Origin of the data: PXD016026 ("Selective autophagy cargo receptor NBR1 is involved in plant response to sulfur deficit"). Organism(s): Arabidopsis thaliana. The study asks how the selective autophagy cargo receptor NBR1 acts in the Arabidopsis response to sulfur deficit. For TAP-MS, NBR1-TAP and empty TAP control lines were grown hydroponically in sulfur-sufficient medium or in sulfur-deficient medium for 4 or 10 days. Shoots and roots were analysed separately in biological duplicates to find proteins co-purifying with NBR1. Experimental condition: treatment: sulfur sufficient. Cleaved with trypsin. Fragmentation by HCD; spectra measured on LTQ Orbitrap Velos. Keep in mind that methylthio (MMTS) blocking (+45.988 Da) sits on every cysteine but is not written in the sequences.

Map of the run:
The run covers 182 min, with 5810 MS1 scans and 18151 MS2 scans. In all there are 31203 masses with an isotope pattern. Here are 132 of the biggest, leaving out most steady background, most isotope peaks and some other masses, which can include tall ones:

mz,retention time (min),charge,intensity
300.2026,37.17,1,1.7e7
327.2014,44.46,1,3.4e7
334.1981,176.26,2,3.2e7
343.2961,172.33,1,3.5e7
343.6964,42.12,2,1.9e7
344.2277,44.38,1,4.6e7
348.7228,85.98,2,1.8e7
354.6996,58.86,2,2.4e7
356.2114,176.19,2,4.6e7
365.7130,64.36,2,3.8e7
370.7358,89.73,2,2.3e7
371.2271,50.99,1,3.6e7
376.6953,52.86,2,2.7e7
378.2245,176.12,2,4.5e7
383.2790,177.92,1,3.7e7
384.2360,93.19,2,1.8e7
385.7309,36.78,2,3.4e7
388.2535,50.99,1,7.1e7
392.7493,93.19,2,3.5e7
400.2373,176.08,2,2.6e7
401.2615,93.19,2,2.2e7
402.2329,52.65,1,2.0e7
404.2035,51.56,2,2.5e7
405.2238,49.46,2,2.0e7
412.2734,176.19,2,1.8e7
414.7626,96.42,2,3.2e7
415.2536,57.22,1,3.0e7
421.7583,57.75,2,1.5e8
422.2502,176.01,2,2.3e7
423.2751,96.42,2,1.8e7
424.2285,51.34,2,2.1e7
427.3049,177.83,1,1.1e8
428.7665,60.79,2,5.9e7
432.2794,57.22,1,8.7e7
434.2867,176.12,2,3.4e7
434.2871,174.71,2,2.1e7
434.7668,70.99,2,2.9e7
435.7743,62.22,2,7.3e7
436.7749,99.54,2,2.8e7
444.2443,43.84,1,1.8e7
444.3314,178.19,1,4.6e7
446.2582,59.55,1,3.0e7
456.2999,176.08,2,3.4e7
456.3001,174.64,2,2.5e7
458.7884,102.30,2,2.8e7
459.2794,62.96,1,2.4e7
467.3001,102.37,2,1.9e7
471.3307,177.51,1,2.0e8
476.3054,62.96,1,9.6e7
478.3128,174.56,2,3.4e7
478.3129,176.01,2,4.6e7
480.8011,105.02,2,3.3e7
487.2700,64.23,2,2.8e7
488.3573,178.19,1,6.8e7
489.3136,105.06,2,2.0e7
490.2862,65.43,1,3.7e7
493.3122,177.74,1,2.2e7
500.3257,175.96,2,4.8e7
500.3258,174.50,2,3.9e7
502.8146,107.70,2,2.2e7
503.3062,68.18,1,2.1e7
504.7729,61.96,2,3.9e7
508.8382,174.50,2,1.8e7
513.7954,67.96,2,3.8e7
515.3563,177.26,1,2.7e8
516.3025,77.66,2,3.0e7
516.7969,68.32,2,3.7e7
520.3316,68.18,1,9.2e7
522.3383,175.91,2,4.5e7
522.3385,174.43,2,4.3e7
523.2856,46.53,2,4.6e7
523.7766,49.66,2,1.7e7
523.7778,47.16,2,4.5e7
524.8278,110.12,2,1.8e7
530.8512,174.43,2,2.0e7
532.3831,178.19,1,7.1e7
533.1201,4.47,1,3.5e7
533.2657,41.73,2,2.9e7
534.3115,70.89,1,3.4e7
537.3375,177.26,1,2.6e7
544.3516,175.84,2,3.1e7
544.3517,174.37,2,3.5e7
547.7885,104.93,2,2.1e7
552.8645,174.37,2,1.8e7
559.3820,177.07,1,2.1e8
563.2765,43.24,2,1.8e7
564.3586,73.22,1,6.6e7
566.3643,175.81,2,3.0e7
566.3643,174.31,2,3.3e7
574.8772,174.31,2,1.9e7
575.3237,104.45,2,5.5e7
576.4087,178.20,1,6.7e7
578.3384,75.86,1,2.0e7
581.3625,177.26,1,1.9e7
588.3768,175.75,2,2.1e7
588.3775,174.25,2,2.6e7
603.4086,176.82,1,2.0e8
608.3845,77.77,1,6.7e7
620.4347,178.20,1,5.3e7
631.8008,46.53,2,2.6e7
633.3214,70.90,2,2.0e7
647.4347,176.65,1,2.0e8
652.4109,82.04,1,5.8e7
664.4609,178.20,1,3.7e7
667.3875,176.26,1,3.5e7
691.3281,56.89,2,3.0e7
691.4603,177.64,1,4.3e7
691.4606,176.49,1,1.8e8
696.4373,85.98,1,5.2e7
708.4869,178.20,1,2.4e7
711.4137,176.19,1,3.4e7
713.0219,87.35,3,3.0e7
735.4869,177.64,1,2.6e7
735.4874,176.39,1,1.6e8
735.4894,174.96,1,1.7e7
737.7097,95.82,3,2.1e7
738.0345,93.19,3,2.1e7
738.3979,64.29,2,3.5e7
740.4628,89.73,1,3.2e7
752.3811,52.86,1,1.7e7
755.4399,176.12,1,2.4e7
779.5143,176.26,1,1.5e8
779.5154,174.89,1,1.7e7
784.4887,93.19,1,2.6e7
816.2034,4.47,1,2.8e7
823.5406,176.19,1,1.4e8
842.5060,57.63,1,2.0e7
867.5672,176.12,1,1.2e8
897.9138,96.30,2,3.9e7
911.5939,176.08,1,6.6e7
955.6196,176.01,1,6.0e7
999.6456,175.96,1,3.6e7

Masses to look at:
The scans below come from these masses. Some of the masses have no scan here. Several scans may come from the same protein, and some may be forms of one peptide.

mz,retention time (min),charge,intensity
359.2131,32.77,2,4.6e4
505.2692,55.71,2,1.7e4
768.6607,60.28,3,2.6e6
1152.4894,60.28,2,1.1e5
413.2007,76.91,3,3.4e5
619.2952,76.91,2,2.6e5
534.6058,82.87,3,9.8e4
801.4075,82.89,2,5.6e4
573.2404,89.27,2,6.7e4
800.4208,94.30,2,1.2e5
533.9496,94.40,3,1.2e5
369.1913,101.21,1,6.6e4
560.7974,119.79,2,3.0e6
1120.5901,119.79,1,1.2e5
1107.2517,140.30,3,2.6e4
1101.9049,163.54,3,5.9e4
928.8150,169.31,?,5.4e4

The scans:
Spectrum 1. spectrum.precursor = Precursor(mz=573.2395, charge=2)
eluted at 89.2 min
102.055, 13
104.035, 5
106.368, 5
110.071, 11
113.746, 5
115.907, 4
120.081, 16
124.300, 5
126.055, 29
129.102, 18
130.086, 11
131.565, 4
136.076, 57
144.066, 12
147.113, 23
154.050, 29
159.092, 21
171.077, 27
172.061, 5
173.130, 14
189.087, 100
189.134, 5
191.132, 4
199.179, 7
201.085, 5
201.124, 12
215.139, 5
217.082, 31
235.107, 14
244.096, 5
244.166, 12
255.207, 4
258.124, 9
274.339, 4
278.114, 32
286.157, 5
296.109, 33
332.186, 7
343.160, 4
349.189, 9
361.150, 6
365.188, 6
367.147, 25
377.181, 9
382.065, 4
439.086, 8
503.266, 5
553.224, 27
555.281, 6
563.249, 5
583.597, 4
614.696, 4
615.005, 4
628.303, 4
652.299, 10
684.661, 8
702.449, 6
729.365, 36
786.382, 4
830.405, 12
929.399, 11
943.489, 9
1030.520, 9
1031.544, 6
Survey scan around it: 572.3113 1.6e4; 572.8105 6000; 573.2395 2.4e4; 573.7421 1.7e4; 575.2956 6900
Best candidate: SEGGYVWACK 0.99
From: Cytosolic isocitrate dehydrogenase [NADP] (CICDH, Q9SRZ6) (or a close relative)
Assignments:
- imm E, 102.055
- y1-18, 129.102
- y1-17, 130.086
- imm Y, 136.076
- y1, 147.113
- imm W, 159.092
- a2, 189.087
- b2, 217.082
- internal WA, 258.124
- internal GGY, 278.114
- internal VW, 286.157
- y2, 296.109
- y3, 367.147
- internal GGYV, 377.181
- y4, 553.224
- y5, 652.299
- y8, 929.399

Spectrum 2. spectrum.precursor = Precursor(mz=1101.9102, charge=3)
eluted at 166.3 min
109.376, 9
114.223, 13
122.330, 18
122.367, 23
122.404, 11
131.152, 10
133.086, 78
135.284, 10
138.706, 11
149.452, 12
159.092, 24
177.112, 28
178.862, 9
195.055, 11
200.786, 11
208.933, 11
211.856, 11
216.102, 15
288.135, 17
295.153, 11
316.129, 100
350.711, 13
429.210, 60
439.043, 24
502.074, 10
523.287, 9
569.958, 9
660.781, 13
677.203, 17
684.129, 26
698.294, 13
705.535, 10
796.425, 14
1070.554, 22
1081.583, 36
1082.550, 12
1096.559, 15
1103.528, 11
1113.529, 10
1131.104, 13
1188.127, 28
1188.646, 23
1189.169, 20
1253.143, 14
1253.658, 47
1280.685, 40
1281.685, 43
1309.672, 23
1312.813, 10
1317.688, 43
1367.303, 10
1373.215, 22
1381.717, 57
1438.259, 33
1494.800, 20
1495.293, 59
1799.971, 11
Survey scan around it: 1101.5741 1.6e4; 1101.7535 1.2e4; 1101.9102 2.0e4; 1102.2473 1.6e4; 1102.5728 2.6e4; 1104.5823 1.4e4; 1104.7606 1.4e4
Best candidate: WELLQQMNVGTRPIN[Deamidated]LEPIFQGYIDSLK 0.80; else something else 0.20
Assignments:
- imm W, 159.092
- a2, 288.135
- b2, 316.129
- b3, 429.210
- y9, 1070.554
- y19(2+), 1081.583
- y20(2+), 1131.104
- y21(2+), 1188.127
- y22(2+), 1253.658
- y11, 1280.685
- y11 13C, 1281.685
- y23(2+), 1317.688
- y24(2+), 1381.717
- y25(2+), 1438.259
- y26(2+), 1494.800
- y26(2+) 13C, 1495.293

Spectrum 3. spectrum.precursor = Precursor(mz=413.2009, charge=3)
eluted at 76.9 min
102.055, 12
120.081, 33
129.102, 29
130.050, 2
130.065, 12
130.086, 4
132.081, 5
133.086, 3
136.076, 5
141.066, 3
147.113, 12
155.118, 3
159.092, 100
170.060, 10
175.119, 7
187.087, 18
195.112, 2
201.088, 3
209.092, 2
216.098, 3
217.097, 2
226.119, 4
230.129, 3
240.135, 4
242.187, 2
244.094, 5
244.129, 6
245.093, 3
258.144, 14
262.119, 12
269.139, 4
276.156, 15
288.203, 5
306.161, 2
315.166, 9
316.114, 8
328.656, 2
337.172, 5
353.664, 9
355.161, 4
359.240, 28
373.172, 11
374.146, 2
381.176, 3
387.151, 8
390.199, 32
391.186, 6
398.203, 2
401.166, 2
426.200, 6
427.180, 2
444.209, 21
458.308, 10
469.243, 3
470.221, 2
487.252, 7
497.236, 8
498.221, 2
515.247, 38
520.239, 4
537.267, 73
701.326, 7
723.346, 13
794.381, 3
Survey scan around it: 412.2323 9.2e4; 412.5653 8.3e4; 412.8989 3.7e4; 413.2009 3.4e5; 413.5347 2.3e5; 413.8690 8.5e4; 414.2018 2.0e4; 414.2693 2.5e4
Best candidate: KDAEAWFNEK 0.99
Assignments:
- imm E, 102.055
- imm F, 120.081
- y1-18, 129.102
- y1-17, 130.086
- y1, 147.113
- imm W, 159.092
- internal AE, 201.088
- internal NE-28, 216.098
- b2-18, 226.119
- internal NE, 244.094
- b2, 244.129
- y2-18, 258.144
- internal FN, 262.119
- y4(2+), 269.139
- y2, 276.156
- b3, 315.166
- internal DAE, 316.114
- y5-17(2+), 353.664
- y3-17, 373.172
- internal DAEA, 387.151
- y3, 390.199
- b4-18, 426.200
- b4-17, 427.180
- b4, 444.209
- a5, 487.252
- b5-18, 497.236
- b5-17, 498.221
- b5, 515.247
- y4-17, 520.239
- y4, 537.267
- b6, 701.326
- y5, 723.346
- y6, 794.381

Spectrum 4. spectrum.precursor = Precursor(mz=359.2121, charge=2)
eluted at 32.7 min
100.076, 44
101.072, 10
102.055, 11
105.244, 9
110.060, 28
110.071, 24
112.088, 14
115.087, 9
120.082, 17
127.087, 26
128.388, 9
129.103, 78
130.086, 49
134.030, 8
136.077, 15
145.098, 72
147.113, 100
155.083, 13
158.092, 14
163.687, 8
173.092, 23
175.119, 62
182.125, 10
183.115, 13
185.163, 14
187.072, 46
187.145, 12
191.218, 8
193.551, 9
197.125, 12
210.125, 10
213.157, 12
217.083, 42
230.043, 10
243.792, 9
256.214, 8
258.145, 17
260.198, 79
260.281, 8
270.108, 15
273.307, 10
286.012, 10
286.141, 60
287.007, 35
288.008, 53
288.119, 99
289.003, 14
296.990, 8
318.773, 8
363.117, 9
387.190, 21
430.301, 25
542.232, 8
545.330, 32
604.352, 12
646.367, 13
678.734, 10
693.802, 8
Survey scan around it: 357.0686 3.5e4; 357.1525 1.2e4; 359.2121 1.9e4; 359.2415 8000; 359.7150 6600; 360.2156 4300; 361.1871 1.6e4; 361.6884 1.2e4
Best candidate: ATDAVIK 0.98
From: Cytosolic isocitrate dehydrogenase [NADP] (CICDH, Q9SRZ6)
Assignments:
- y1-18, 129.103
- y1-17, 130.086
- a2, 145.098
- y1, 147.113
- b2-18, 155.083
- b2, 173.092
- y2, 260.198
- b3-18, 270.108
- internal DAV, 286.141
- b3, 288.119
- internal TDAV, 387.190
- y4, 430.301
- y5, 545.330

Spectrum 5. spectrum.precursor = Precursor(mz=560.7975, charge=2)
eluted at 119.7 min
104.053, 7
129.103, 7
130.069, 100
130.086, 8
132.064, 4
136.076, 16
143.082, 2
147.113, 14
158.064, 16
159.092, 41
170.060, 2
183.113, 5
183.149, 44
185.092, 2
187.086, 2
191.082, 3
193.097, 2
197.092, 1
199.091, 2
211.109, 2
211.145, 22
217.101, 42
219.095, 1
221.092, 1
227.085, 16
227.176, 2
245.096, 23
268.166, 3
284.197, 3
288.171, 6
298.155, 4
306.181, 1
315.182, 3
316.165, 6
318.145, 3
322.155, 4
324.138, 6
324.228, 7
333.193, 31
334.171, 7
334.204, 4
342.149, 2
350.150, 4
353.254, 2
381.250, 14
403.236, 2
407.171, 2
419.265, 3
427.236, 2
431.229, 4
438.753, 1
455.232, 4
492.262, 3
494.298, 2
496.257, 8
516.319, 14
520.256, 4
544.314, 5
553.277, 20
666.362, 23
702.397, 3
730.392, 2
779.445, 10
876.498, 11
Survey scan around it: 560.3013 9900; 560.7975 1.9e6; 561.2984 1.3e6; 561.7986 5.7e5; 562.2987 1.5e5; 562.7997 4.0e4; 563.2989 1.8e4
Best candidate: [Delta:H(2)C(2)]-MSPILGYWK 0.90
From: Glutathione S-transferase class-mu 26 kDa isozyme (P08515, Schistosoma japonicum)
Assignments:
- imm M, 104.053
- y1-18, 129.103
- a1, 130.069
- y1-17, 130.086
- imm Y, 136.076
- y1, 147.113
- b1, 158.064
- imm W, 159.092
- internal PI-28, 183.149
- internal SP, 185.092
- internal GY-28, 193.097
- internal PI, 211.145
- a2, 217.101
- internal GY, 221.092
- b2-18, 227.085
- internal IL, 227.176
- b2, 245.096
- internal ILG, 284.197
- y2-18, 315.182
- y2-17, 316.165
- internal YW-28, 322.155
- b3-18, 324.138
- internal PIL, 324.228
- y2, 333.193
- b3, 342.149
- internal YW, 350.150
- internal PILG, 381.250
- internal GYW, 407.171
- a4, 427.236
- y7(2+), 438.753
- b4, 455.232
- y3, 496.257
- internal LGYW, 520.256
- internal PILGY, 544.314
- y4, 553.277
- y5, 666.362
- internal PILGYW, 730.392
- y6, 779.445
- y7, 876.498

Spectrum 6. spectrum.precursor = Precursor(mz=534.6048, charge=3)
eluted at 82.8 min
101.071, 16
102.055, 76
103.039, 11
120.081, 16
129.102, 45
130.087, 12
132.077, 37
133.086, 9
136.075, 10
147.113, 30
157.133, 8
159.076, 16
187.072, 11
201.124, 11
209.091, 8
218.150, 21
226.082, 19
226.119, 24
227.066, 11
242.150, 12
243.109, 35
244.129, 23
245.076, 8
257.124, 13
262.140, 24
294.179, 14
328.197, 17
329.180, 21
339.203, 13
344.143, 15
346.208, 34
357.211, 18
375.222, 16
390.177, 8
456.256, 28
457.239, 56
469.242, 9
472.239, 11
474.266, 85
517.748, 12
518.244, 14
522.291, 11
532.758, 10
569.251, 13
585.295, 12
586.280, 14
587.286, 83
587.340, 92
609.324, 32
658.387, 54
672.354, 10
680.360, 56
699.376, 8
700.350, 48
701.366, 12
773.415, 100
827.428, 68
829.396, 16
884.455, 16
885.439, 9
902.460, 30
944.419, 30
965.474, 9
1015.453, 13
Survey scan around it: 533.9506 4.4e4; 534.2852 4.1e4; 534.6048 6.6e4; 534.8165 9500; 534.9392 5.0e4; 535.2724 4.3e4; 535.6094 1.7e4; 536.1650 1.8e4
Best candidate: N[Deamidated]KLN[Deamidated]DLEDALQQAK 0.99
Assignments:
- imm Q, 101.071
- imm E, 102.055
- y1-18, 129.102
- y1-17, 130.087
- y1, 147.113
- internal DA-28, 159.076
- internal DA, 187.072
- y2-17, 201.124
- y2, 218.150
- b2-18, 226.119
- internal ED-18, 227.066
- internal LQ, 242.150
- b2, 244.129
- internal ED, 245.076
- internal QQ, 257.124
- y5(2+), 294.179
- y3-18, 328.197
- y3-17, 329.180
- b3-18, 339.203
- internal LN[Deamidated]D, 344.143
- y3, 346.208
- b3, 357.211
- y4-18, 456.256
- y4-17, 457.239
- b4, 472.239
- y4, 474.266
- b5-18, 569.251
- y6, 658.387
- a6, 672.354
- b6, 700.350
- y7, 773.415
- b7, 829.396
- y8-18, 884.455
- y8-17, 885.439
- y8, 902.460
- b8, 944.419
- b9, 1015.453

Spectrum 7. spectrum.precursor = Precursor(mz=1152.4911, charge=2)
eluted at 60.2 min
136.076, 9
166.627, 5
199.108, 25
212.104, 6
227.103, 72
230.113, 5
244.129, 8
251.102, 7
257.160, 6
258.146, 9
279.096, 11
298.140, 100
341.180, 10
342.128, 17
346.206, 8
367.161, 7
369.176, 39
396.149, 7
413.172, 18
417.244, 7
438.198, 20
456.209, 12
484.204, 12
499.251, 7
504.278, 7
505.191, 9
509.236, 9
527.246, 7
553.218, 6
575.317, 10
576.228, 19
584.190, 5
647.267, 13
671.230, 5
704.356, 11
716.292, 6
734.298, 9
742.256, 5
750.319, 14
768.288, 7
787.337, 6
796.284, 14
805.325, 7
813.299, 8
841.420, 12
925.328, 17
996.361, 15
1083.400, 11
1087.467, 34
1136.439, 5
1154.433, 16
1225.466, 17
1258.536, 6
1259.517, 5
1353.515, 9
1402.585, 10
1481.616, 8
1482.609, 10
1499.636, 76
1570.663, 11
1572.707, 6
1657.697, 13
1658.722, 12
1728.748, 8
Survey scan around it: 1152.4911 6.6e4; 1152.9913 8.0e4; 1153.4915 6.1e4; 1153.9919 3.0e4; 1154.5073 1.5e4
Best candidate: YDPEAASAPGSGNPCHEASAAQK 0.99
Assignments:
- imm Y, 136.076
- internal AAS-18, 212.104
- internal AAS, 230.113
- a2, 251.102
- y2-18, 257.160
- y2-17, 258.146
- b2, 279.096
- internal PEA, 298.140
- internal DPE, 342.128
- y3, 346.206
- internal PEAA, 369.176
- y4, 417.244
- internal PEAAS, 456.209
- y5, 504.278
- b4, 505.191
- internal PEAASA, 527.246
- y6, 575.317
- b5, 576.228
- internal PCHEA, 584.190
- b6, 647.267
- internal PCHEAS, 671.230
- y7, 704.356
- b7-18, 716.292
- b7, 734.298
- y15(2+), 750.319
- b8-18, 787.337
- b8, 805.325
- y8, 841.420
- y10, 1087.467
- y12, 1258.536
- y14, 1402.585
- y15-18, 1481.616
- y15-17, 1482.609
- y15, 1499.636
- y16, 1570.663
- y17, 1657.697
- y18, 1728.748

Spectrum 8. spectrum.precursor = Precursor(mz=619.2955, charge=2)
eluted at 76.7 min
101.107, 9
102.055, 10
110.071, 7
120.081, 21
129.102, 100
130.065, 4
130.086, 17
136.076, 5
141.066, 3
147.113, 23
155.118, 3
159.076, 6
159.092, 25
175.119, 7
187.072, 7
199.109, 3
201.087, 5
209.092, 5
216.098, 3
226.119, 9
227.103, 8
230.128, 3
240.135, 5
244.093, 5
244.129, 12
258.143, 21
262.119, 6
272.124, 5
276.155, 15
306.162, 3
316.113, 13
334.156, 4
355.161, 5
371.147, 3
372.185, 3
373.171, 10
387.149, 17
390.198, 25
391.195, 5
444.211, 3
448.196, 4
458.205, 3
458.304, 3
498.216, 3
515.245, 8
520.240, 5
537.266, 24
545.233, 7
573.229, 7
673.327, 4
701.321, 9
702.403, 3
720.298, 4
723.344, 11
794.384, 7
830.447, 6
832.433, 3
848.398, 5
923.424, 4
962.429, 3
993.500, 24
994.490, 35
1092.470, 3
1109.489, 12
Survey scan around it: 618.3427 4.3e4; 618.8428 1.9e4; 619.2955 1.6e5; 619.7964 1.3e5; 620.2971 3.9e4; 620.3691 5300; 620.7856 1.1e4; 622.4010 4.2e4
The same neutral mass as scan 3, at another charge and at about the same time. The peaks in common include that scan's b5, b6, y1, y2, y3, y4, y5 and y6.
Best candidate: KDAEAWFNEK 0.99
Assignments:
- a1, 101.107
- imm E, 102.055
- imm F, 120.081
- y1-18, 129.102
- y1-17, 130.086
- y1, 147.113
- internal DA-28, 159.076
- imm W, 159.092
- internal DA, 187.072
- internal AE, 201.087
- internal NE-28, 216.098
- b2-18, 226.119
- b2-17, 227.103
- internal NE, 244.093
- b2, 244.129
- y2-18, 258.143
- internal FN, 262.119
- internal AEA, 272.124
- y2, 276.155
- internal WF-28, 306.162
- internal DAE, 316.113
- internal WF, 334.156
- y3-18, 372.185
- y3-17, 373.171
- internal DAEA, 387.149
- y3, 390.198
- b4, 444.211
- internal WFN, 448.196
- internal AEAW, 458.205
- b5-17, 498.216
- b5, 515.245
- y4-17, 520.240
- y4, 537.266
- a6, 673.327
- b6, 701.321
- y5, 723.344
- y6, 794.384
- b7, 848.398
- y7, 923.424
- b8, 962.429
- y9-17, 1092.470
- y9, 1109.489

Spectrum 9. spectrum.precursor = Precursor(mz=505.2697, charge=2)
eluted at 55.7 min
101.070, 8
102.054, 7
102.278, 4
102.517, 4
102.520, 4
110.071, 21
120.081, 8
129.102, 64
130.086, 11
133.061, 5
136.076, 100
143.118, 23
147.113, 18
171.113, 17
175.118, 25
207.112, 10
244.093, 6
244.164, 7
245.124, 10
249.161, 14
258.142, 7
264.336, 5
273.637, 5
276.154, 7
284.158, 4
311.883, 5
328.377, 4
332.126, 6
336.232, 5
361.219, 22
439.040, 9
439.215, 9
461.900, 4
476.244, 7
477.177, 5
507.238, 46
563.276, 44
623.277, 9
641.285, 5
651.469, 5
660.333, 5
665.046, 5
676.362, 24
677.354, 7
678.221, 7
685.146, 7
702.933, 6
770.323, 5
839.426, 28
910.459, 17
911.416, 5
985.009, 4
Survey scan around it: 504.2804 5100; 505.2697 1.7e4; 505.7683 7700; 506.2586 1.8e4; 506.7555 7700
Best candidate: VAYISDVSR 0.99
From: At1g30300 (At1g30300, Q6NNG9)
Assignments:
- imm Y, 136.076
- a2, 143.118
- b2, 171.113
- y1, 175.118
- y2-17, 245.124
- y3, 361.219
- y4, 476.244
- y5, 563.276
- y6, 676.362
- y7, 839.426
- y8, 910.459

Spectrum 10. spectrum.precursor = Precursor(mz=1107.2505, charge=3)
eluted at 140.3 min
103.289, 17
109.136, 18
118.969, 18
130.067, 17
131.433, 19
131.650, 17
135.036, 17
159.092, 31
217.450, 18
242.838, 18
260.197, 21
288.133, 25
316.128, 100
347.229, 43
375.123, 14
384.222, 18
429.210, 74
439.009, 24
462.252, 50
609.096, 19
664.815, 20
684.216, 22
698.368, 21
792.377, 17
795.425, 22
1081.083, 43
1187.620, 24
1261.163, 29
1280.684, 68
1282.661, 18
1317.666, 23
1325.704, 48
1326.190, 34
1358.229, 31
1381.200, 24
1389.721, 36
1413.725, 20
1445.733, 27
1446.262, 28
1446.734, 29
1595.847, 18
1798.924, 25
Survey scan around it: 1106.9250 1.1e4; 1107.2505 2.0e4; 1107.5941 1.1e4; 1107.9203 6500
Best candidate: WELLQQM[Oxidation]NVGTRPINLEPIFQGYIDSLK selected as M+1 0.45; else WELLQQ[Deamidated]M[Oxidation]NVGTRPINLEPIFQGYIDSLK 0.20; else WELLQ[Deamidated]QM[Oxidation]NVGTRPINLEPIFQGYIDSLK 0.20; else something else 0.15
Assignments under the best match:
- imm W, 159.092
- y2, 260.197
- a2, 288.133
- b2, 316.128
- y3, 347.229
- b3, 429.210
- y4, 462.252
- y7, 795.425
- y19(2+), 1081.083
- y21(2+), 1187.620
- y22(2+), 1261.163
- y11, 1280.684
- b22-17(2+), 1282.661
- y25(2+), 1445.733

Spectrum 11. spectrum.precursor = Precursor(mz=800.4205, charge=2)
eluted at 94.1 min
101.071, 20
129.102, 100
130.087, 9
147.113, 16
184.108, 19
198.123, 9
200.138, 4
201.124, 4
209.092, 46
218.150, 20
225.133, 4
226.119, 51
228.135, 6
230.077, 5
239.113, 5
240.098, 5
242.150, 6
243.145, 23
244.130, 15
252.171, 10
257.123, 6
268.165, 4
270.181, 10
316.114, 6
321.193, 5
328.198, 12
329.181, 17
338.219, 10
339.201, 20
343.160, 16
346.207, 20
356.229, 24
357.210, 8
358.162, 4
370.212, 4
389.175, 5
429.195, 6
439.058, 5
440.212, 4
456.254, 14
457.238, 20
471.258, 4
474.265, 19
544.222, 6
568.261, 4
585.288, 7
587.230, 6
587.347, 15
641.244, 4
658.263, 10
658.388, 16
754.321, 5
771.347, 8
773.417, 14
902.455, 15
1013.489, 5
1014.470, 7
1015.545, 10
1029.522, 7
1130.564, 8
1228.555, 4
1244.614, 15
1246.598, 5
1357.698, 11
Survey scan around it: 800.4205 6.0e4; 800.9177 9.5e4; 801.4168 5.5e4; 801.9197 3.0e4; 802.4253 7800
Compared with scan 6, the neutral mass is about 1.97 Da lighter. Shared peaks include that scan's y1, y2, y3, y4, y6, y7 and y8. Moved by the same mass: that scan's b9 to 1013.489.
Best candidate: NKLNDLEDALQQAK 0.99
Assignments:
- imm Q, 101.071
- y1-18, 129.102
- y1-17, 130.087
- y1, 147.113
- y2-18, 200.138
- y2-17, 201.124
- y2, 218.150
- b2-18, 225.133
- b2-17, 226.119
- internal LN, 228.135
- internal ND, 230.077
- internal LQ, 242.150
- b2, 243.145
- internal QQ, 257.123
- internal EDA, 316.114
- y3-18, 328.198
- y3-17, 329.181
- b3-18, 338.219
- b3-17, 339.201
- internal LND, 343.160
- y3, 346.207
- b3, 356.229
- internal DLE, 358.162
- internal LEDA, 429.195
- y4-18, 456.254
- y4-17, 457.238
- internal KLND, 471.258
- y4, 474.265
- b5-17, 568.261
- b5, 585.288
- y5, 587.347
- y6, 658.388
- y7, 773.417
- y8, 902.455
- b9, 1013.489
- y9, 1015.545
- y10, 1130.564
- y11, 1244.614
- y12, 1357.698

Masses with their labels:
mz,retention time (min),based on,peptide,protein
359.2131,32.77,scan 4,ATDAVIK,CICDH
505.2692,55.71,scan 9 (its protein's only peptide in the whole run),VAYISDVSR,At1g30300 (Q6NNG9) (rests on one peptide)
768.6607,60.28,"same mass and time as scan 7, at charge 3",YDPEAASAPGSGNPCHEASAAQK,-
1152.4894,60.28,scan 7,YDPEAASAPGSGNPCHEASAAQK,-
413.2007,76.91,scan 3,KDAEAWFNEK,-
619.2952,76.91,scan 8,KDAEAWFNEK,-
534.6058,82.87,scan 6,N[Deamidated]KLN[Deamidated]DLEDALQQAK,-
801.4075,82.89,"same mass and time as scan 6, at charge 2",N[Deamidated]KLN[Deamidated]DLEDALQQAK,-
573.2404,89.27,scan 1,SEGGYVWACK,CICDH (or a close relative)
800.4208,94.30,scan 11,NKLNDLEDALQQAK,-
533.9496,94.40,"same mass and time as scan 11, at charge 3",NKLNDLEDALQQAK,-
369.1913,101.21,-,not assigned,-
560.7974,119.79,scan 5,[Delta:H(2)C(2)]-MSPILGYWK,Glutathione S-transferase class-mu 26 kDa isozyme (P08515)
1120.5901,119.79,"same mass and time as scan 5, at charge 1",[Delta:H(2)C(2)]-MSPILGYWK,Glutathione S-transferase class-mu 26 kDa isozyme (P08515)
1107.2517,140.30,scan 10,WELLQQM[Oxidation]NVGTRPINLEPIFQGYIDSLK selected as M+1 (modification uncertain),-
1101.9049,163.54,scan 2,WELLQQMNVGTRPIN[Deamidated]LEPIFQGYIDSLK (uncertain),-
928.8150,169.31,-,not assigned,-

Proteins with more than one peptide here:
- Scans 1 and 4: 2 peptides of Cytosolic isocitrate dehydrogenase [NADP] (CICDH, Q9SRZ6). These scans cover residues 143-149 and 261-270 of its 410 residues. 1 of the peptides could also come from a close relative.